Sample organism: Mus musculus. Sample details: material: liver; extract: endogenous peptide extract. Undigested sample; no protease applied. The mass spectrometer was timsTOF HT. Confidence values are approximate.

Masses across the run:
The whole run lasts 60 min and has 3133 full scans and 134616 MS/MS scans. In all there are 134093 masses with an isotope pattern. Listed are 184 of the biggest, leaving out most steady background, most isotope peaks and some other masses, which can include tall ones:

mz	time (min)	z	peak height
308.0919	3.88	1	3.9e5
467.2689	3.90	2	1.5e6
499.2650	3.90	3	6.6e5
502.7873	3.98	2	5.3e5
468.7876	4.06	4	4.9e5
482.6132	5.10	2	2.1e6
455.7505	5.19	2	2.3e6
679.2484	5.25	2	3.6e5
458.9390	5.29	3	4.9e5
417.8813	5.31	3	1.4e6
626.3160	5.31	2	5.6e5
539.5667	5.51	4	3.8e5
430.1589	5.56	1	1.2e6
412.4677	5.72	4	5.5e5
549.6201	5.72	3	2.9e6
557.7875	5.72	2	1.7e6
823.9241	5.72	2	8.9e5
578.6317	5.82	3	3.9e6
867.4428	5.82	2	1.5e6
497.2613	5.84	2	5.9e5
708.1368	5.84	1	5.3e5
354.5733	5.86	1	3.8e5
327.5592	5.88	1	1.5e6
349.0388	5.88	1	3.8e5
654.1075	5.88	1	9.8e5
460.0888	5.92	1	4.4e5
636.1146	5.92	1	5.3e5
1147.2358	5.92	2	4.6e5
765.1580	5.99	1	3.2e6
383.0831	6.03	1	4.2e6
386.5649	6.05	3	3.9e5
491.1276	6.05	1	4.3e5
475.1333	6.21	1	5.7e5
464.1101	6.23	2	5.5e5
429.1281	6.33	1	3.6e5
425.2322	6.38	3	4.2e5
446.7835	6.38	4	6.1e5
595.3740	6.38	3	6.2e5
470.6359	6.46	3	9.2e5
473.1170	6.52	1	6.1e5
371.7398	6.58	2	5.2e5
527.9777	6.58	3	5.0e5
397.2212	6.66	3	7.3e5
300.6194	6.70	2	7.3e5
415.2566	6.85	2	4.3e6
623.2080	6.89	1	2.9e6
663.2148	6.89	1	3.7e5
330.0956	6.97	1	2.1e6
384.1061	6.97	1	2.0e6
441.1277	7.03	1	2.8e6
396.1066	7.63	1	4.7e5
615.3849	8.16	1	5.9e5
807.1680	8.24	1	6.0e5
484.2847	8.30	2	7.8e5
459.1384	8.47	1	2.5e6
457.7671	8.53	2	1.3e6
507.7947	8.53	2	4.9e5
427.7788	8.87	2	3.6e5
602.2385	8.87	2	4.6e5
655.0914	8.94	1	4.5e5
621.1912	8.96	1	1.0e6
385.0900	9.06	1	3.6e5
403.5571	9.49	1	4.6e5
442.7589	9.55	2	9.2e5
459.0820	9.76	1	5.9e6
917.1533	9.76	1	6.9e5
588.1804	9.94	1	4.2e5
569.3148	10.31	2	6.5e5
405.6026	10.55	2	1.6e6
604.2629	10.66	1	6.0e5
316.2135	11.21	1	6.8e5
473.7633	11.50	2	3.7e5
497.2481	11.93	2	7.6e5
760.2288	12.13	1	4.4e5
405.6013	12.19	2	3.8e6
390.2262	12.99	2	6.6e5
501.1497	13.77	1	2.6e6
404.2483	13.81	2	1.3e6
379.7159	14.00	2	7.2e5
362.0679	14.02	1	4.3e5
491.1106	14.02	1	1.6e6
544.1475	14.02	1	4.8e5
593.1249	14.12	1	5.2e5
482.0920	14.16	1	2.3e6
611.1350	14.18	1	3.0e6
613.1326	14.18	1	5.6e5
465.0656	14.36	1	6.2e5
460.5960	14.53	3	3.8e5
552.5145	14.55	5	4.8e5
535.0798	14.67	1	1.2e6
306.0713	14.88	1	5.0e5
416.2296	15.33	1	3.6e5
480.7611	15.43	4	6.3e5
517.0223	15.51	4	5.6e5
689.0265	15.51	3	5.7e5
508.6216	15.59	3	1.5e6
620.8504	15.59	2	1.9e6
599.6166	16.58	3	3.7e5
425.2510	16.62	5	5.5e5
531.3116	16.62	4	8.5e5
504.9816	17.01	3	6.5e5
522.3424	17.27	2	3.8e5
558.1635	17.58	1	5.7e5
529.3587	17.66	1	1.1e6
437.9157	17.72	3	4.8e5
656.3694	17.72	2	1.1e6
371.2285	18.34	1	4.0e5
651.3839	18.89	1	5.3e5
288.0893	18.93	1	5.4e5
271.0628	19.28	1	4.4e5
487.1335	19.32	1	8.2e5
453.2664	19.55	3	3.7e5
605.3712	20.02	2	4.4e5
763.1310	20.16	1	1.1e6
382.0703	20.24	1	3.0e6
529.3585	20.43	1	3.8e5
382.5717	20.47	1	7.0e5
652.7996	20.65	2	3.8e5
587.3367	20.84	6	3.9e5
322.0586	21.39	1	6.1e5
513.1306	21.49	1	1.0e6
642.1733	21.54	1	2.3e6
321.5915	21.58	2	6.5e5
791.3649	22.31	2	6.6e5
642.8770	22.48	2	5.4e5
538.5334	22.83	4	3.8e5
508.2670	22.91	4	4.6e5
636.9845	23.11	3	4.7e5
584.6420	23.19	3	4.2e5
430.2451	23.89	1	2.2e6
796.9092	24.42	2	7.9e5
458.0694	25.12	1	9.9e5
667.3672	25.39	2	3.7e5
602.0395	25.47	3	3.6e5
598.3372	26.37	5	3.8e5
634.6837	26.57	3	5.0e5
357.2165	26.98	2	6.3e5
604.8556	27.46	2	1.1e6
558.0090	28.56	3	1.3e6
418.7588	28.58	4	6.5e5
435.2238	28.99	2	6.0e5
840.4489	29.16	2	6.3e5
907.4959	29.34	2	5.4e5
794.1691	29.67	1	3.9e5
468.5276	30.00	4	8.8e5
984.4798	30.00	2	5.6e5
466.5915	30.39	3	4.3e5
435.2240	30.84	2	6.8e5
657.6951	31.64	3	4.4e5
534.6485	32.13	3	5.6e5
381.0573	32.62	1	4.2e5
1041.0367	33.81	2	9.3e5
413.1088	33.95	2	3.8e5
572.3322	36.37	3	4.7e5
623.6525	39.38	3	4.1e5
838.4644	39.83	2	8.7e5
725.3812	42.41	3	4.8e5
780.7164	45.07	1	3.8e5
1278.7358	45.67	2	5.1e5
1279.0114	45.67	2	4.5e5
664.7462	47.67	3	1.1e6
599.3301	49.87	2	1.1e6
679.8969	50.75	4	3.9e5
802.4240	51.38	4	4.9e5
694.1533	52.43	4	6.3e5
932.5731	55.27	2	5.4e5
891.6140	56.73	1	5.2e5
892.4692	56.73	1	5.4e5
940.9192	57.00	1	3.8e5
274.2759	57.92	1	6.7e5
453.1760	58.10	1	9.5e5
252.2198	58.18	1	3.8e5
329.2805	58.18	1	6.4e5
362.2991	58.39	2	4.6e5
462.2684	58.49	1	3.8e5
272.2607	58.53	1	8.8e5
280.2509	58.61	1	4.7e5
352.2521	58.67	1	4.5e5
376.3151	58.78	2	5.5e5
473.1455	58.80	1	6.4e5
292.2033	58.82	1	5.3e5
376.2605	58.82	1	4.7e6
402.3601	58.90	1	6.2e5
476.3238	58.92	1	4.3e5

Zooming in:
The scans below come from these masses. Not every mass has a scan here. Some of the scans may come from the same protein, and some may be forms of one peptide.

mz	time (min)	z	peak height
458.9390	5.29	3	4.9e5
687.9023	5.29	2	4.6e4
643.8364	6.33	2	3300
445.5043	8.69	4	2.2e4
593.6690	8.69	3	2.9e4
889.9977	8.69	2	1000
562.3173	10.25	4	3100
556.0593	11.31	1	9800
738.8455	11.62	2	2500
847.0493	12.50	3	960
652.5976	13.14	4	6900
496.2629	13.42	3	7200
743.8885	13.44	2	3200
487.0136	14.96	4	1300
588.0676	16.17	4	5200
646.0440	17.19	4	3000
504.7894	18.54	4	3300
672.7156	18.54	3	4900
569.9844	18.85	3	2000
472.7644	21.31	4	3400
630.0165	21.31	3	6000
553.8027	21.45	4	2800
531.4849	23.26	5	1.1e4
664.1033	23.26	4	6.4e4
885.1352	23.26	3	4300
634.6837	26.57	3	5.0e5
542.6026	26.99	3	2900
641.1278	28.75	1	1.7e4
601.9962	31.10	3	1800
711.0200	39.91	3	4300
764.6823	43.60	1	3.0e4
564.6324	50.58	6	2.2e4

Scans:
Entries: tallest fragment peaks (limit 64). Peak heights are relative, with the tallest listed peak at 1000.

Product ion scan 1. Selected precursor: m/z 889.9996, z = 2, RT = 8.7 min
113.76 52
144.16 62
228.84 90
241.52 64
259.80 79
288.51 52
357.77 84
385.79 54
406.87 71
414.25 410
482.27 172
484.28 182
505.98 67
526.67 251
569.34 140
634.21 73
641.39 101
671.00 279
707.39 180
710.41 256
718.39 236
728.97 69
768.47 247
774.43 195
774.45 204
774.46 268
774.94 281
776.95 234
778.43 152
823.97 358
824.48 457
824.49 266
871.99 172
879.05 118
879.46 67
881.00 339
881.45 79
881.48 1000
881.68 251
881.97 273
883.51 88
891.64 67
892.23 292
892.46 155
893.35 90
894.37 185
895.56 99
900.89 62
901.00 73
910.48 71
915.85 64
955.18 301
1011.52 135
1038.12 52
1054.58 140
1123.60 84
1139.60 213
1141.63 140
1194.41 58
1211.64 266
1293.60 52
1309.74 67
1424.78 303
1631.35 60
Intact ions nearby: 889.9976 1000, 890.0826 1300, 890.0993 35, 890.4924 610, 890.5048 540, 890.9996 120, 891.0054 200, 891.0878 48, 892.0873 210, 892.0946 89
Proposed sequence: NIKNVAKTANKDHLVN (near certain, 99%)
From: Peptidyl-prolyl cis-trans isomerase FKBP3 (Fkbp3, Q62446)
Explained peaks: 482.27 (y4); 910.48 (y8); 1011.52 (y9); 1139.60 (y10); 1309.74 (y12); 569.34 (b5); 768.47 (b7); 1054.58 (b10); 774.43 (b14(2+)); 823.97 (b15(2+)); 707.39 (y6-18); 892.46 (y8-18); 824.48 (y15-17(2+)); 881.00 (prec-18(2+)); 881.48 (prec-17(2+)); 774.94 (b14(2+) iso1)

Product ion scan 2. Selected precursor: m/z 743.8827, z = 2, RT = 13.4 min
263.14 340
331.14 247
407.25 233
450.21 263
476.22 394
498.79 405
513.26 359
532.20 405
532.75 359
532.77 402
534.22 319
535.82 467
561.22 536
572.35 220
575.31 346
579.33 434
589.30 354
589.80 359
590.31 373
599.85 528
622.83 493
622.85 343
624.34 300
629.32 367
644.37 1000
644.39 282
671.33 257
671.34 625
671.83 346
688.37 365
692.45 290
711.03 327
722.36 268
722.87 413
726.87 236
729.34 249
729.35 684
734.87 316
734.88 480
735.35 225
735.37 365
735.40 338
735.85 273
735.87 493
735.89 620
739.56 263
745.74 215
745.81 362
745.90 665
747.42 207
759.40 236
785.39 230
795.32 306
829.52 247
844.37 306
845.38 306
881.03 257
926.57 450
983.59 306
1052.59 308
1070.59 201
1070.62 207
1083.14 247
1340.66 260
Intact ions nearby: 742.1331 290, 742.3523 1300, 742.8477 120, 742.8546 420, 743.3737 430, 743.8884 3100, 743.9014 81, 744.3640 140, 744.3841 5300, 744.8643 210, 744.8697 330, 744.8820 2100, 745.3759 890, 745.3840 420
Proposed sequence: (+42.01)-AESSGSPHRLLYK (near certain, 99%)
From: RPA-interacting protein (Rpain, Q9CWY9)
Explained peaks: 692.45 (y5); 829.52 (y6); 926.57 (y7); 1070.62 (y9); 535.82 (y9(2+)); 579.33 (y10(2+)); 622.85 (y11(2+)); 561.22 (b6); 795.32 (b8); 476.22 (b9(2+)); 532.75 (b10(2+)); 589.30 (b11(2+)); 1340.66 (b12); 498.79 (y8-17(2+)); 1052.59 (y9-18); 734.88 (prec-18(2+)); 735.37 (prec-17(2+)); 407.25 (internal HRL); 589.80 (b11(2+) iso1); 590.31 (b11(2+) iso2); 735.87 (prec-17(2+) iso1)

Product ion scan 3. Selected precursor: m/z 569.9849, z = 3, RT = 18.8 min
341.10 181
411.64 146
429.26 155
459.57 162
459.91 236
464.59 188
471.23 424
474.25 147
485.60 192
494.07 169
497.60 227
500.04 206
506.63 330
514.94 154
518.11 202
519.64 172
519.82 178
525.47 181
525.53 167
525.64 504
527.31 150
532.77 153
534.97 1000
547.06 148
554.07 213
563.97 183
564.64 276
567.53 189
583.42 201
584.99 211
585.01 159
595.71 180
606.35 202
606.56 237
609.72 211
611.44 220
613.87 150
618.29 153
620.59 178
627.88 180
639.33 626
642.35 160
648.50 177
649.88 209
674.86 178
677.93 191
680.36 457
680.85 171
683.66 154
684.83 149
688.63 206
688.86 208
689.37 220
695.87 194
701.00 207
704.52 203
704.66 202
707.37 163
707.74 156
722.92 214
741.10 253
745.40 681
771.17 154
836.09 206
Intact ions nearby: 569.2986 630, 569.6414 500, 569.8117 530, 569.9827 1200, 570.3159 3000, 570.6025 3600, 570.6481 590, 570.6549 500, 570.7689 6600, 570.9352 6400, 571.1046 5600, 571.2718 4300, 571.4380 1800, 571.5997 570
Proposed sequence: unidentified

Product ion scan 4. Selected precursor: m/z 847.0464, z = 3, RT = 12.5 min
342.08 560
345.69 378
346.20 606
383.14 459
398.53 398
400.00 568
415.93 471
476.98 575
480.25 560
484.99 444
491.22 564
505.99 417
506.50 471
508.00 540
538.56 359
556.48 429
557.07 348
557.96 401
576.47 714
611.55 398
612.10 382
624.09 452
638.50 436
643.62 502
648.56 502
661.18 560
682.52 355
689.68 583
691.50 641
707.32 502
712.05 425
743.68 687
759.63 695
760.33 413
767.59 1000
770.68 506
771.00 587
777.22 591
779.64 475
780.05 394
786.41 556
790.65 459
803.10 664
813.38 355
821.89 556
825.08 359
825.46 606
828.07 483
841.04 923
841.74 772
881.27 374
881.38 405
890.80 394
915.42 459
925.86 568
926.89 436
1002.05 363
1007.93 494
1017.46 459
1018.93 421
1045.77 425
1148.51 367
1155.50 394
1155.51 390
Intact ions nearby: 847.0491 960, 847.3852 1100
Proposed sequence: TKDYQDFQHLDNDNDHHQLR (toss-up, 60%)
From: Asialoglycoprotein receptor 1 (Asgr1, P34927), if the peptide is right
Explained peaks: 345.69 (y5(2+)); 1148.51 (y9); 1155.50 (y18(2+)); 1017.46 (y8-17); 1007.93 (y16-17(2+)); 491.22 (b4-17); 881.38 (b7-17); 841.04 (prec-18(3+))

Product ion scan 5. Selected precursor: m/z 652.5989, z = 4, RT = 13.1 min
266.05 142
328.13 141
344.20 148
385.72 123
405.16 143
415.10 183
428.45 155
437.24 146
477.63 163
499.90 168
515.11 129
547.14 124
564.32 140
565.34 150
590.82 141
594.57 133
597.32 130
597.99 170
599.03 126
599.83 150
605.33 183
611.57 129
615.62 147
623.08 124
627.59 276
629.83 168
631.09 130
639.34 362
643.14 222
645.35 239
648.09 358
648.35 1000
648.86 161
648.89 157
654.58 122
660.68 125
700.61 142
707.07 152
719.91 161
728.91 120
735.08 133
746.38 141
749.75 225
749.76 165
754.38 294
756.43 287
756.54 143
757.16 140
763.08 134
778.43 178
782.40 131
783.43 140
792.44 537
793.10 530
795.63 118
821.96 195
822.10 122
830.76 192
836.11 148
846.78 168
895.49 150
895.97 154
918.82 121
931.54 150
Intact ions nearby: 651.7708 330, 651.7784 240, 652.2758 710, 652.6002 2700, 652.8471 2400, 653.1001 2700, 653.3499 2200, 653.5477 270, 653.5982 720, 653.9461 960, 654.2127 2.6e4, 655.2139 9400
Proposed sequence: TMEEKKAFMGPLKKDRIAKEEGA (very likely, 90%)
From: Large ribosomal subunit protein uL3 (Rpl3, P27659)
Explained peaks: 405.16 (y4); 437.24 (y8(2+)); 756.43 (y14(2+)); 821.96 (y15(2+)); 895.49 (y16(2+)); 597.32 (y16(3+)); 792.44 (y21(3+)); 836.11 (y22(3+)); 746.38 (b13(2+)); 735.08 (b19(3+)); 648.09 (prec-18(4+)); 648.35 (prec-17(4+))

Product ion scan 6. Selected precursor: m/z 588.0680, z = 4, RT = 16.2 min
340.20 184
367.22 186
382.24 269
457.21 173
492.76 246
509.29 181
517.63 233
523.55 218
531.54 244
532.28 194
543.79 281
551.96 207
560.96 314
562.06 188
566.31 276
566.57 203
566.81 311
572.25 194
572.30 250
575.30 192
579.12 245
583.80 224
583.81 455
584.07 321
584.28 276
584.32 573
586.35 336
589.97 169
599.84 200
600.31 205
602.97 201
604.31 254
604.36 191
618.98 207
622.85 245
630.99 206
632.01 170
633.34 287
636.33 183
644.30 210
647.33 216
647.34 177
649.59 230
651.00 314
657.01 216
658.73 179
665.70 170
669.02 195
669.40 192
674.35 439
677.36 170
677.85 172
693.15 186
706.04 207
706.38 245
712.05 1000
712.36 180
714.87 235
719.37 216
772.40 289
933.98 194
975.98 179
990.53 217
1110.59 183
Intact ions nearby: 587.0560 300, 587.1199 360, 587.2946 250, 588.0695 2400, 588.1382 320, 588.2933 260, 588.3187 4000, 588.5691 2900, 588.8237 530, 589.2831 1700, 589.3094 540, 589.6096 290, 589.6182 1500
Proposed sequence: SKLEKQQKDLTEDHSSLLLH (very likely, 90%)
From: Asialoglycoprotein receptor 1 (Asgr1, P34927)
Explained peaks: 382.24 (y3); 669.40 (y6); 674.35 (y17(3+)); 712.05 (y18(3+)); 566.31 (y19(4+)); 586.35 (b5); 599.84 (b10(2+)); 772.40 (b13(2+)); 560.96 (b14(3+)); 589.97 (b15(3+)); 618.98 (b16(3+)); 706.38 (b12-17(2+)); 975.98 (b17-17(2+)); 583.81 (prec-17(4+))

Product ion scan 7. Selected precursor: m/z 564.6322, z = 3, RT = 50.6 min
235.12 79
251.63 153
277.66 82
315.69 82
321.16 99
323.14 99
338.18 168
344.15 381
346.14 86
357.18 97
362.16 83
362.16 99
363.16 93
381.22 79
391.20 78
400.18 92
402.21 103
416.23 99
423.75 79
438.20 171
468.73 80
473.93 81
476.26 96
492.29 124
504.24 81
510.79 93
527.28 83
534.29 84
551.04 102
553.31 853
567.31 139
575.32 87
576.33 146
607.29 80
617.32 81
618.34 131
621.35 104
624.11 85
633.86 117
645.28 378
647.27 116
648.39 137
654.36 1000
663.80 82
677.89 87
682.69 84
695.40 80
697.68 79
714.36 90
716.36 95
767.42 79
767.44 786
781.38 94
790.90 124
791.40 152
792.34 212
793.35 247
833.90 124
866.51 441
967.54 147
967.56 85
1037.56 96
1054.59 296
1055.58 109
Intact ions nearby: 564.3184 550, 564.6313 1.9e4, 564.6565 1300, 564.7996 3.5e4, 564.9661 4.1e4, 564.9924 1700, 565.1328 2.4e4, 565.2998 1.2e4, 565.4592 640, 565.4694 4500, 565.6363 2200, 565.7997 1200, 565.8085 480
Proposed sequence: unknown

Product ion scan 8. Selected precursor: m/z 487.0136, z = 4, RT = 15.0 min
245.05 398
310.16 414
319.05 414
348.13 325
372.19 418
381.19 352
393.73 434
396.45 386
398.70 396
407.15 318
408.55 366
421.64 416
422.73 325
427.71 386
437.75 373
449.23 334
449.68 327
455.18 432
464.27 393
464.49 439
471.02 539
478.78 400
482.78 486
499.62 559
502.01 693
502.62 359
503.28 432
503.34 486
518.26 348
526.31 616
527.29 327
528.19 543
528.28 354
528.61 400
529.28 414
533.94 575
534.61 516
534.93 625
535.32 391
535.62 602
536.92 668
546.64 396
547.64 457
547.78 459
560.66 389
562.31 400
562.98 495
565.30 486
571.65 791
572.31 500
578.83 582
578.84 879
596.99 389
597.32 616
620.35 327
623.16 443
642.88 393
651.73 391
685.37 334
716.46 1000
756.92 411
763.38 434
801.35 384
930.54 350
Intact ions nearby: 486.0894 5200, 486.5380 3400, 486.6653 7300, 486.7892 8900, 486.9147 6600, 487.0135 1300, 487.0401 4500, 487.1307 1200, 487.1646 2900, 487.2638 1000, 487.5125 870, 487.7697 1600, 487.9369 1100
Proposed sequence: GMKNNHSKSGTSTLRLLT (toss-up, 60%)
From: Sister chromatid cohesion protein PDS5 homolog B (Pds5b, Q4VA53), if the peptide is right
Explained peaks: 716.46 (y6); 449.23 (b8(2+)); 533.94 (b15(3+)); 393.73 (y7-17(2+))

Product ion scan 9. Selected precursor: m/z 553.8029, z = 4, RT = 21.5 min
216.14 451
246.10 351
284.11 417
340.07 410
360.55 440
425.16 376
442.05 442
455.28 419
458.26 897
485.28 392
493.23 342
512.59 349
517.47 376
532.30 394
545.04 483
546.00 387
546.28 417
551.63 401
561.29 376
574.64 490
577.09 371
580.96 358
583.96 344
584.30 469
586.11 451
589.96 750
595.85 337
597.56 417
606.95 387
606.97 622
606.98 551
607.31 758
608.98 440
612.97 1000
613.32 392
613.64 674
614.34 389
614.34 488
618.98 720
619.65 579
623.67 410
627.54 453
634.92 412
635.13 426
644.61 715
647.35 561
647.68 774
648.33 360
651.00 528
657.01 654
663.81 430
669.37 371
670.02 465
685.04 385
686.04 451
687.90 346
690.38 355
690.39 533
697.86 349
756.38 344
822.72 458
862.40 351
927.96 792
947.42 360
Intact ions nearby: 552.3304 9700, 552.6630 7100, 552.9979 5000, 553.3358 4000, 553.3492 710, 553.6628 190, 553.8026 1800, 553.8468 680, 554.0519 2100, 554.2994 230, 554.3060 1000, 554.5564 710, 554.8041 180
Proposed sequence: SKLEKQQKDLTEDHSSLLL (toss-up, 60%)
From: Asialoglycoprotein receptor 1 (Asgr1, P34927), if the peptide is right
Explained peaks: 216.14 (b2); 458.26 (b4); 589.96 (b15(3+)); 927.96 (b16(2+)); 618.98 (b16(3+))

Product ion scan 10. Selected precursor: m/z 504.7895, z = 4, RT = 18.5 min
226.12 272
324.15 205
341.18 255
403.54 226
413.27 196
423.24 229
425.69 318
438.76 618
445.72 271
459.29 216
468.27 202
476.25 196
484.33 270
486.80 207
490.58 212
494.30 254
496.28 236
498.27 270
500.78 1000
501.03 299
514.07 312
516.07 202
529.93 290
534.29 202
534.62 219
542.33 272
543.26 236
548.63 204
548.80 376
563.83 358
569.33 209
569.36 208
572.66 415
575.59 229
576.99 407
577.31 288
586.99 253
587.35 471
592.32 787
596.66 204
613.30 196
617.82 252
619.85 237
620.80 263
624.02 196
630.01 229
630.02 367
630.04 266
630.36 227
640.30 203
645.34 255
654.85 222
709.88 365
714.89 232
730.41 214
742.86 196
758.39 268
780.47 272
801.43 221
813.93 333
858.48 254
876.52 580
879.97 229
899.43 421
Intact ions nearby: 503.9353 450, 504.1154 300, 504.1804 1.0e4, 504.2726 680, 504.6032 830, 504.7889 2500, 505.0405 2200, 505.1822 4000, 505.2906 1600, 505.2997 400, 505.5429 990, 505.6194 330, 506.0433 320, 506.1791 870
Proposed sequence: KLGGKNYELHPDKYILK (near certain, 99%)
From: Cathepsin D (Ctsd, P18242)
Explained peaks: 876.52 (y7); 438.76 (y7(2+)); 563.83 (y9(2+)); 709.88 (y11(2+)); 592.32 (y15(3+)); 630.02 (y16(3+)); 484.33 (b5); 548.63 (b14(3+)); 624.02 (b16(3+)); 619.85 (y10-17(2+)); 758.39 (y12-17(2+)); 813.93 (b14-17(2+)); 341.18 (internal PDK); 543.26 (internal YELH); 730.41 (internal PDKYIL)

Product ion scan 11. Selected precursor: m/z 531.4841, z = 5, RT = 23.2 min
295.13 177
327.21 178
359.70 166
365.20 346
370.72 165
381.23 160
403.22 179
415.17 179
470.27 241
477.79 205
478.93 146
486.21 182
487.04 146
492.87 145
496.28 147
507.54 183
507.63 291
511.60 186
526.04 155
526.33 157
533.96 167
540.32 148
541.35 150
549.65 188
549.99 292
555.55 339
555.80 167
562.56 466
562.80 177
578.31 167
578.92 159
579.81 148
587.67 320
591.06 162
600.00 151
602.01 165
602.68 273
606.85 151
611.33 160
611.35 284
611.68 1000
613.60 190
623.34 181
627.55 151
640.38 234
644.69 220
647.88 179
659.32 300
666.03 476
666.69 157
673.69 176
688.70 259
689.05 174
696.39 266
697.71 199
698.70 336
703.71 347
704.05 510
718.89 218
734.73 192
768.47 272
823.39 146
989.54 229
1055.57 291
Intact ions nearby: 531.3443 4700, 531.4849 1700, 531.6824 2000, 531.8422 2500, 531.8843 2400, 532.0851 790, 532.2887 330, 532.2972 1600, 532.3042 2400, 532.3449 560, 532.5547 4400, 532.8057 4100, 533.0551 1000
Proposed sequence: NIKNVAKTANKDHLVNAYNHLFE (very likely, 90%)
From: Peptidyl-prolyl cis-trans isomerase FKBP3 (Fkbp3, Q62446)
Explained peaks: 295.13 (y2); 659.32 (y5); 470.27 (b4); 640.38 (b6); 768.47 (b7); 478.93 (b13(3+)); 549.65 (b15(3+)); 587.67 (b16(3+)); 611.35 (b17(3+)); 703.71 (b19(3+)); 623.34 (b6-17); 989.54 (b18-17(2+)); 549.99 (b15(3+) iso1)

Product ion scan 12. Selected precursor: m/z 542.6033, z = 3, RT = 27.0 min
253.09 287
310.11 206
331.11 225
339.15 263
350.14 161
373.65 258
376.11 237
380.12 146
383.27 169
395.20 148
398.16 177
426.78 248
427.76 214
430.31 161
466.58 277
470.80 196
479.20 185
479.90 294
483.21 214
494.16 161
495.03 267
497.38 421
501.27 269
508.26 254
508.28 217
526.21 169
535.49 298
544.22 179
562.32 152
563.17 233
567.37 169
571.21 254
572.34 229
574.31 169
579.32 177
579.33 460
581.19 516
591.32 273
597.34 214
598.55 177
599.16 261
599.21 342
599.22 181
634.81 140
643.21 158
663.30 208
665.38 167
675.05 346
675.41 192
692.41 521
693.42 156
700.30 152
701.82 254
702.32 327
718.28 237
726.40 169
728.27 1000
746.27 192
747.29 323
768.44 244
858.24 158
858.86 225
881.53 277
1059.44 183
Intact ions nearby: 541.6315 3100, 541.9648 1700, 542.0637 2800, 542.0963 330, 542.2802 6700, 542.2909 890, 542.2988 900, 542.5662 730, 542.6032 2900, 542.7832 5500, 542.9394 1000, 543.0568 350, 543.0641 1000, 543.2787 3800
Proposed sequence: DHGSDSFLAEHKLLG (very likely, 90%)
From: Peptidyl-prolyl cis-trans isomerase FKBP3 (Fkbp3, Q62446)
Explained peaks: 430.31 (y4); 567.37 (y5); 253.09 (b2); 310.11 (b3); 599.21 (b6); 746.27 (b7); 373.65 (b7(2+)); 1059.44 (b10); 494.16 (b5-18); 581.19 (b6-18); 728.27 (b7-18); 718.28 (a7); 350.14 (internal DSF)

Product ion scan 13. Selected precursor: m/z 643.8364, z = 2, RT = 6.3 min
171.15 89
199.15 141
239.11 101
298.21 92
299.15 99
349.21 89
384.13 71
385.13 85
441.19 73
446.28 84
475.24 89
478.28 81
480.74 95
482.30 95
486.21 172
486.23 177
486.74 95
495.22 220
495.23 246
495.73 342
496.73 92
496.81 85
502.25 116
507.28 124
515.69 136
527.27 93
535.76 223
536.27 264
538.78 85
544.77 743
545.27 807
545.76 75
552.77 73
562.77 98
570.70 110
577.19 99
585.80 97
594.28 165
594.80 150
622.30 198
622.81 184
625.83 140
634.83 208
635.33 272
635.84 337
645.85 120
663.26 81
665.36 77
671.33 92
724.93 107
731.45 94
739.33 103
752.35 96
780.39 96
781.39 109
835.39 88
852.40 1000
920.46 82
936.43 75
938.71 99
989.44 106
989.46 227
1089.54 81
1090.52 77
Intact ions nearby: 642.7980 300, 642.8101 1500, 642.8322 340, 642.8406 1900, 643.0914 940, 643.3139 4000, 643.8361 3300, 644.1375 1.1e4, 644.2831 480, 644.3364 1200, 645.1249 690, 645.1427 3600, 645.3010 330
Proposed sequence: VVVHTEDGTTTK (near certain, 99%)
From: ATP synthase F(1) complex subunit delta, mitochondrial (Atp5f1d, Q9D3D9)
Explained peaks: 349.21 (y3); 507.28 (y5); 622.30 (y6); 852.40 (y8); 989.46 (y9); 495.23 (y9(2+)); 544.77 (y10(2+)); 199.15 (b2); 298.21 (b3); 665.36 (b6); 780.39 (b7); 486.23 (y9-18(2+)); 535.76 (y10-18(2+)); 920.46 (b9-18); 171.15 (a2); 634.83 (prec-18(2+)); 635.33 (prec-17(2+)); 545.27 (y10(2+) iso1); 635.84 (prec-17(2+) iso1)

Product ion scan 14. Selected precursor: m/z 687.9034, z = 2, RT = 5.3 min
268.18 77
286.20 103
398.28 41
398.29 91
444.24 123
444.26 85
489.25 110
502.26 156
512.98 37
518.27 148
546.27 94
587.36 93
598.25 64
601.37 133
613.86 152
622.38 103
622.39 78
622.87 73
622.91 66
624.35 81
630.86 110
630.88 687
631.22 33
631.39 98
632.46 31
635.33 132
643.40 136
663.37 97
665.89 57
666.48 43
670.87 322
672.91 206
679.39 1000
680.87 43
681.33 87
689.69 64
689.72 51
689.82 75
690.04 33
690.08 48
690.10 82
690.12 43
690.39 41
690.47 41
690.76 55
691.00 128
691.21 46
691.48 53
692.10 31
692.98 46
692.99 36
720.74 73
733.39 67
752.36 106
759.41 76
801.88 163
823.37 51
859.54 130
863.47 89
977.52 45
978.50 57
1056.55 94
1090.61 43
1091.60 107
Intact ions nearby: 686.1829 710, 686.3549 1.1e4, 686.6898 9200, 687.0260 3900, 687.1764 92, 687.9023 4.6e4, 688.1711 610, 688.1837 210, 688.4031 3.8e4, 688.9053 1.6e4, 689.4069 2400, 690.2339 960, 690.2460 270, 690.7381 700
Proposed sequence: KRLPKAYQTRN (near certain, 98%)
From: Bifunctional coenzyme A synthase (Coasy, Q9DBL7)
Explained peaks: 518.27 (y4); 681.33 (y5); 752.36 (y6); 977.52 (y8); 489.25 (y8(2+)); 1090.61 (y9); 398.28 (b3); 268.18 (b2-17); 679.39 (prec-17(2+))

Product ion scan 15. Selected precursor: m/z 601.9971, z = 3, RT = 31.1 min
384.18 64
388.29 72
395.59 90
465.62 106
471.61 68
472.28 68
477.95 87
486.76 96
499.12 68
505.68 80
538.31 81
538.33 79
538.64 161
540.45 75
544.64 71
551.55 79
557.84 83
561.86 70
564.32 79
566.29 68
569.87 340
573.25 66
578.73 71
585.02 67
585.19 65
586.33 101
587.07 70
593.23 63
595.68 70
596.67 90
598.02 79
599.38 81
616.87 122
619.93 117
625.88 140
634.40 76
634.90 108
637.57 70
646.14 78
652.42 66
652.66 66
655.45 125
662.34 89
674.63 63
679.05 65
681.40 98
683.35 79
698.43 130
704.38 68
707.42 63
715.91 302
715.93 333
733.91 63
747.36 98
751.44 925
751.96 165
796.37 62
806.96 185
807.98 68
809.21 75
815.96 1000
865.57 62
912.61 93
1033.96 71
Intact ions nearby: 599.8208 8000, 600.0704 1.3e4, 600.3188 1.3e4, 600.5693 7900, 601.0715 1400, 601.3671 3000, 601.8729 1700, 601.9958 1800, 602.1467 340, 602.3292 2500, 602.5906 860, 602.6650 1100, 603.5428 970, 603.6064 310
Proposed sequence: (+42.01)-MEAYEQVQKGPLKLK (near certain, 99%)
From: Protein FAM32A (Fam32a, Q9CR80)
Explained peaks: 388.29 (y3); 655.45 (y6); 569.87 (y10(2+)); 634.40 (y11(2+)); 715.93 (y12(2+)); 751.44 (y13(2+)); 815.96 (y14(2+)); 625.88 (y11-17(2+)); 707.42 (y12-17(2+)); 806.96 (y14-18(2+))

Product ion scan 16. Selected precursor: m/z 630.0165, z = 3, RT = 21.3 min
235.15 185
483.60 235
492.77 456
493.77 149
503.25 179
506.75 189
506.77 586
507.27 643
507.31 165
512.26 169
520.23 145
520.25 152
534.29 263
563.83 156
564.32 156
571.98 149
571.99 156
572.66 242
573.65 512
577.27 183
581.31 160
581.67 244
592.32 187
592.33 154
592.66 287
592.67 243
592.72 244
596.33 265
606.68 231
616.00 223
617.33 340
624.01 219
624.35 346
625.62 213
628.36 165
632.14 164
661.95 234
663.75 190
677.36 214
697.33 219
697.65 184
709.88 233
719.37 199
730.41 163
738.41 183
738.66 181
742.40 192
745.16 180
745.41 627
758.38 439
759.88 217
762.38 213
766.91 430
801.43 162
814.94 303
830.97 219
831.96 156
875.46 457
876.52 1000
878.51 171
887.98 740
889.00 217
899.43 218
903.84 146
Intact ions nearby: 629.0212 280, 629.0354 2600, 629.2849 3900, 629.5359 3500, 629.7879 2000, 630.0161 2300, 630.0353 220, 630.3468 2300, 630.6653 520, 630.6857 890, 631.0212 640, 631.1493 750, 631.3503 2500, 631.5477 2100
Relative to scan 10, the neutral mass is about 128.10 Da lighter. Shared peaks include that scan's y7, y9(2+), y11(2+) and y15(3+).
Proposed sequence: LGGKNYELHPDKYILK (near certain, 99%)
From: Cathepsin D (Ctsd, P18242)
Explained peaks: 876.52 (y7); 563.83 (y9(2+)); 628.36 (y10(2+)); 709.88 (y11(2+)); 766.91 (y12(2+)); 887.98 (y15(2+)); 592.32 (y15(3+)); 762.38 (b7); 875.46 (b8); 506.77 (b9(2+)); 758.38 (b13(2+)); 814.94 (b14(2+)); 624.01 (prec-18(3+)); 624.35 (prec-17(3+)); 617.33 (internal PDKYI); 507.27 (b9(2+) iso1); 592.66 (y15(3+) iso1)

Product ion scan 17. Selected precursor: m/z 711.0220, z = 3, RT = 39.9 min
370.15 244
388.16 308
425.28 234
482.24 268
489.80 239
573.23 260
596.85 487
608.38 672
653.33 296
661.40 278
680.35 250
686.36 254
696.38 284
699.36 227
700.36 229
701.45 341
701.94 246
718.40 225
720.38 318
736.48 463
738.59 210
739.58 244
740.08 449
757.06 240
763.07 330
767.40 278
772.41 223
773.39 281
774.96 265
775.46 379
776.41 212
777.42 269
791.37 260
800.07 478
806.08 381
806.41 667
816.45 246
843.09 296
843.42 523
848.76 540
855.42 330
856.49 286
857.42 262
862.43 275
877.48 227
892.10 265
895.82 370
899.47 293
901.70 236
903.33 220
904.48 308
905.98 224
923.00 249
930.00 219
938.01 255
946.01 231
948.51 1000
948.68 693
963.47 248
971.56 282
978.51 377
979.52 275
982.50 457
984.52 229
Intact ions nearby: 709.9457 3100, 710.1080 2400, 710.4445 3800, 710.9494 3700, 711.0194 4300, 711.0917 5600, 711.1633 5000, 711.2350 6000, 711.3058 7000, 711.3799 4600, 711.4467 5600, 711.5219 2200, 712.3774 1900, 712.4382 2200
Proposed sequence: DPFVEVPLDRTAIAWWTD (long shot, 35%)
From: Cell cycle control protein 50B (Tmem30b, Q8BHG3), if the peptide is right
Explained peaks: 791.37 (y6); 963.47 (y8); 772.41 (y13(2+)); 718.40 (b13-18(2+))

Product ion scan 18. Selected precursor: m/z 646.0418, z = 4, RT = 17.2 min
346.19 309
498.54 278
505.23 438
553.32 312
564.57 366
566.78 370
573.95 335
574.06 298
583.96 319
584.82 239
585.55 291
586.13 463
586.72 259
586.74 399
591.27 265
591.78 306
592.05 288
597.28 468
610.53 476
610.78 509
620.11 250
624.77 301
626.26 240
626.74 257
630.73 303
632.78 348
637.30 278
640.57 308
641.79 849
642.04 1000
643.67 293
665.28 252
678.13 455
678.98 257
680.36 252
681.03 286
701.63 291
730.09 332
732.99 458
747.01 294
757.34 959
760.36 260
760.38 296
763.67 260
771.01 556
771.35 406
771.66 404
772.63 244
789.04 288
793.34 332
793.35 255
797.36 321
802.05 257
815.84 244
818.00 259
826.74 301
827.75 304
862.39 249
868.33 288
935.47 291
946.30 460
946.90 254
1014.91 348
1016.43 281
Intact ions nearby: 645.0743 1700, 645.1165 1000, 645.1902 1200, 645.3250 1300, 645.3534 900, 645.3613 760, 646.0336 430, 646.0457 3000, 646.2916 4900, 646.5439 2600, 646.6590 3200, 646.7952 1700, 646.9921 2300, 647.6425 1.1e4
Proposed sequence: (+42.01)-TKDYQDFQHLDNDNDHHQLR (toss-up, 60%)
From: Asialoglycoprotein receptor 1 (Asgr1, P34927), if the peptide is right
Explained peaks: 553.32 (y4); 757.34 (y12(2+)); 505.23 (y12(3+)); 793.34 (b6); 1014.91 (b16(2+)); 641.79 (prec-17(4+)); 642.04 (prec-17(4+) iso1)

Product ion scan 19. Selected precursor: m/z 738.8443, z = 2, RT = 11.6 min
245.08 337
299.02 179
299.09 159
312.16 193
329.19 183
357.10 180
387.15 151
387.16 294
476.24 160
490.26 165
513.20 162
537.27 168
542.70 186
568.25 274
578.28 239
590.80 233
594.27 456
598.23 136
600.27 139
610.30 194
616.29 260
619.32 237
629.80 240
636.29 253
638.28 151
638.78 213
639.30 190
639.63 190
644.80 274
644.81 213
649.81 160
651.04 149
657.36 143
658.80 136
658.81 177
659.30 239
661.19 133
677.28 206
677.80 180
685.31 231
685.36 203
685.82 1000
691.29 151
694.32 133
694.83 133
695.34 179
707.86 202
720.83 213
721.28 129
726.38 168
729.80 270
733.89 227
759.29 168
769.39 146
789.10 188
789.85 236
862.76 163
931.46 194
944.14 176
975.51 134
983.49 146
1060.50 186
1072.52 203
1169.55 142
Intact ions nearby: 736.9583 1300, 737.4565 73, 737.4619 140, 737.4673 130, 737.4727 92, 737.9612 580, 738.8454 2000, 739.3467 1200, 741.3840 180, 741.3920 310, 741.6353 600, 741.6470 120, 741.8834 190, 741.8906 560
Proposed sequence: EKAQSELSGAADEAA (very likely, 90%)
From: ATP synthase F(1) complex subunit delta, mitochondrial (Atp5f1d, Q9D3D9)
Explained peaks: 691.29 (y8); 329.19 (b3); 1072.52 (b11); 594.27 (b12(2+)); 658.80 (b13(2+)); 694.32 (b14(2+)); 387.15 (y4-18); 312.16 (b3-17); 983.49 (b10-18); 1169.55 (b12-18); 685.31 (b14-18(2+)); 685.82 (b14-17(2+))

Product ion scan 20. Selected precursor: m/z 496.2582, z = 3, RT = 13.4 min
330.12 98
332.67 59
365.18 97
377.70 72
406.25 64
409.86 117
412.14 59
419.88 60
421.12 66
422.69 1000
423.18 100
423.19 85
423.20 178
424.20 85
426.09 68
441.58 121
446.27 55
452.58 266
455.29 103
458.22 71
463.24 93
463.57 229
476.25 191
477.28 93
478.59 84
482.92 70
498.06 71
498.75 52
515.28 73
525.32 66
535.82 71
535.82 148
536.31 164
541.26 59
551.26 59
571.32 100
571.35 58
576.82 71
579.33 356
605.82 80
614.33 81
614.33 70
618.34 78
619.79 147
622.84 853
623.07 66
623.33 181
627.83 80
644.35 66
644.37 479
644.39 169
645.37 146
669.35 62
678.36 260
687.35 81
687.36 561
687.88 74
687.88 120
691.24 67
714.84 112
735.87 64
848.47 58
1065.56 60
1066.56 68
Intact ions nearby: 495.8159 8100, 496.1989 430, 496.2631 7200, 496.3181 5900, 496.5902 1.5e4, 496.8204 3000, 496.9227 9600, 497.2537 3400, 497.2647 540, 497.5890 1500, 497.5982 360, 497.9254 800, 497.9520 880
Same neutral mass as scan 2, at another charge and at about the same time. Shared peaks include that scan's y9(2+), y10(2+) and y11(2+).
Proposed sequence: (+42.01)-AESSGSPHRLLYK (very likely, 90%)
From: RPA-interacting protein (Rpain, Q9CWY9)
Explained peaks: 535.82 (y9(2+)); 579.33 (y10(2+)); 622.84 (y11(2+)); 687.36 (y12(2+)); 330.12 (b3); 614.33 (y11-17(2+)); 678.36 (y12-18(2+))

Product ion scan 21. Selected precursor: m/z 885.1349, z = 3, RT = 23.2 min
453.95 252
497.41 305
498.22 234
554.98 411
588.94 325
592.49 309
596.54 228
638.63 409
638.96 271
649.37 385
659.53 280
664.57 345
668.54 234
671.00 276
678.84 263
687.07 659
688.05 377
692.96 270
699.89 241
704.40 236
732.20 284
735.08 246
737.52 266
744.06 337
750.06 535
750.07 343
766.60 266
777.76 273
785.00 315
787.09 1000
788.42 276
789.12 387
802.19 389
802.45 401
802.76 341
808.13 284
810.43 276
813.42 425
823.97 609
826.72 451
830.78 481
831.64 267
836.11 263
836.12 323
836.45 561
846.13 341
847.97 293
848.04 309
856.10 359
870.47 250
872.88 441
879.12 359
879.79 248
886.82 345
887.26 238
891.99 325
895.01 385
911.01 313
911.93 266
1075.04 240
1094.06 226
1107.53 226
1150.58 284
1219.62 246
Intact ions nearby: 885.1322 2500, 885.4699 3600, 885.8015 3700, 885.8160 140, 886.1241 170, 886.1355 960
Proposed sequence: NIKNVAKTANKDHLVNAYNHLFE (toss-up, 60%)
From: Peptidyl-prolyl cis-trans isomerase FKBP3 (Fkbp3, Q62446), if the peptide is right
Explained peaks: 1219.62 (y10); 678.84 (y11(2+)); 649.37 (b12(2+)); 823.97 (b15(2+)); 879.12 (prec-18(3+))

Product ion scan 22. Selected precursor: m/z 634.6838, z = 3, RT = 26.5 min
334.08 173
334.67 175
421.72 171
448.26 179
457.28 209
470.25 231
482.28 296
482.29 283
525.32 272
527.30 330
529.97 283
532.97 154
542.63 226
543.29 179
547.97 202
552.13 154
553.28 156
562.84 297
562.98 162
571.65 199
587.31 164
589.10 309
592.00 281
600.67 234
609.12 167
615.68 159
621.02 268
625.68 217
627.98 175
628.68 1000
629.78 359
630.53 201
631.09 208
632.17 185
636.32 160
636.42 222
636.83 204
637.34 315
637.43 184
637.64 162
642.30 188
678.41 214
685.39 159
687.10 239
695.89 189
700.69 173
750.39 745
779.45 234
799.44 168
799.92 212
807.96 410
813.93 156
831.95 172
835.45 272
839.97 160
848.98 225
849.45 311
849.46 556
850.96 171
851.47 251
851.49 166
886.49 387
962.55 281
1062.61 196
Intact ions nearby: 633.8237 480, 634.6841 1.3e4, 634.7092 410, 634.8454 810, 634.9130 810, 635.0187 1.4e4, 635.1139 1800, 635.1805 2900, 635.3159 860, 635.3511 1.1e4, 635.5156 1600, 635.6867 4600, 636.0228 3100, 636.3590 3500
Proposed sequence: none found

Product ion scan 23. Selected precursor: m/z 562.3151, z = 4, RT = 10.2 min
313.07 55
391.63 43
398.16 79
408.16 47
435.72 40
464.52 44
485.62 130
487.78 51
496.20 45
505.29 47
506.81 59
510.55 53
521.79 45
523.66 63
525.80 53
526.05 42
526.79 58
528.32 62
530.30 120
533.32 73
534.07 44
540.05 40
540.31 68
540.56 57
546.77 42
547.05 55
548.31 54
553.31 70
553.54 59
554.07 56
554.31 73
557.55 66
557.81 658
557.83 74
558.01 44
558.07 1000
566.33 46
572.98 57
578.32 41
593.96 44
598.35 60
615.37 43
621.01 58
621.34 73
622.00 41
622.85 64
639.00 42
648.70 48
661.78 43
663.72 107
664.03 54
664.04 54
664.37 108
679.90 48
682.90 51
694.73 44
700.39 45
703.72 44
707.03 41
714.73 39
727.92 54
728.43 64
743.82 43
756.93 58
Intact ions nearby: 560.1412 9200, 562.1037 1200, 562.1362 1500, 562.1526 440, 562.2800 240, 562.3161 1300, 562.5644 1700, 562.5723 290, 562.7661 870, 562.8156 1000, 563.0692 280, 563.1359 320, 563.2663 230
Proposed sequence: EKKAFMGPLKKDRIAKEEGA (very likely, 90%)
From: Large ribosomal subunit protein uL3 (Rpl3, P27659)
Explained peaks: 622.85 (y11(2+)); 727.92 (y13(2+)); 485.62 (y13(3+)); 621.01 (y17(3+)); 663.72 (y18(3+)); 548.31 (b14(3+)); 756.93 (b13-17(2+)); 557.81 (prec-18(4+)); 558.07 (prec-17(4+)); 528.32 (internal KKDR); 621.34 (y17(3+) iso1); 728.43 (y13(2+) iso1)

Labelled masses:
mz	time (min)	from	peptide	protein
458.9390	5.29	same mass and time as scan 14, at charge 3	KRLPKAYQTRN	Coasy
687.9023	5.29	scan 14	KRLPKAYQTRN	Coasy
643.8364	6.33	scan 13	VVVHTEDGTTTK	Atp5f1d
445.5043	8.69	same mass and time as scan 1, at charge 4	NIKNVAKTANKDHLVN	Fkbp3
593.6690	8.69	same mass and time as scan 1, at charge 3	NIKNVAKTANKDHLVN	Fkbp3
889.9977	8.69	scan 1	NIKNVAKTANKDHLVN	Fkbp3
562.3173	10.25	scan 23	EKKAFMGPLKKDRIAKEEGA	Rpl3
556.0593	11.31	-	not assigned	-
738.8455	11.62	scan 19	EKAQSELSGAADEAA	Atp5f1d
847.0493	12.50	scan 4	TKDYQDFQHLDNDNDHHQLR (uncertain)	Asgr1, if the peptide is right
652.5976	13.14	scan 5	TMEEKKAFMGPLKKDRIAKEEGA	Rpl3
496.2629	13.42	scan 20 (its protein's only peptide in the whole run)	(+42.01)-AESSGSPHRLLYK	Rpain (rests on one peptide)
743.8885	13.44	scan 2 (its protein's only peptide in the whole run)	(+42.01)-AESSGSPHRLLYK	Rpain (rests on one peptide)
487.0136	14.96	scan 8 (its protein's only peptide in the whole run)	GMKNNHSKSGTSTLRLLT (uncertain)	Pds5b, if the peptide is right (rests on one peptide)
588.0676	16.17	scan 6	SKLEKQQKDLTEDHSSLLLH	Asgr1
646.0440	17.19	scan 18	(+42.01)-TKDYQDFQHLDNDNDHHQLR (uncertain)	Asgr1, if the peptide is right
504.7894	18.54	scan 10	KLGGKNYELHPDKYILK	Ctsd
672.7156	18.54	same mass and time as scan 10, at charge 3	KLGGKNYELHPDKYILK	Ctsd
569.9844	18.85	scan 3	not assigned	-
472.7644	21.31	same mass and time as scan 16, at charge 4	LGGKNYELHPDKYILK	Ctsd
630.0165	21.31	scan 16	LGGKNYELHPDKYILK	Ctsd
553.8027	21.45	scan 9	SKLEKQQKDLTEDHSSLLL (uncertain)	Asgr1, if the peptide is right
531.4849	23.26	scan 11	NIKNVAKTANKDHLVNAYNHLFE	Fkbp3
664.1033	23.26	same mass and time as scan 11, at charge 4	NIKNVAKTANKDHLVNAYNHLFE	Fkbp3
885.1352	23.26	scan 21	NIKNVAKTANKDHLVNAYNHLFE (uncertain)	Fkbp3, if the peptide is right
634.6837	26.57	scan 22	not assigned	-
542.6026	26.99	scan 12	DHGSDSFLAEHKLLG	Fkbp3
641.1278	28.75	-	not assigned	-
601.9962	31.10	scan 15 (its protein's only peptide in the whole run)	(+42.01)-MEAYEQVQKGPLKLK	Fam32a (rests on one peptide)
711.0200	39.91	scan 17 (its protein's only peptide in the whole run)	DPFVEVPLDRTAIAWWTD (only a guess)	Tmem30b, if the peptide is right (rests on one peptide)
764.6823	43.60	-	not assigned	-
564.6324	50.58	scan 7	not assigned	-

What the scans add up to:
- Scans 1, 11 and 12: 3 peptides of Peptidyl-prolyl cis-trans isomerase FKBP3 (Fkbp3, Q62446). These scans cover residues 31-68 of its 224 residues. Scan 21 may belong here too.
- Scans 5 and 23: 2 peptides of Large ribosomal subunit protein uL3 (Rpl3, P27659). These scans cover residues 381-403 of its 403 residues.
- Scans 10 and 16: 2 peptides of Cathepsin D (Ctsd, P18242). These scans cover residues 339-355 of its 410 residues.
- Scans 13 and 19: 2 peptides of ATP synthase F(1) complex subunit delta, mitochondrial (Atp5f1d, Q9D3D9). These scans cover residues 85-96 and 135-149 of its 168 residues.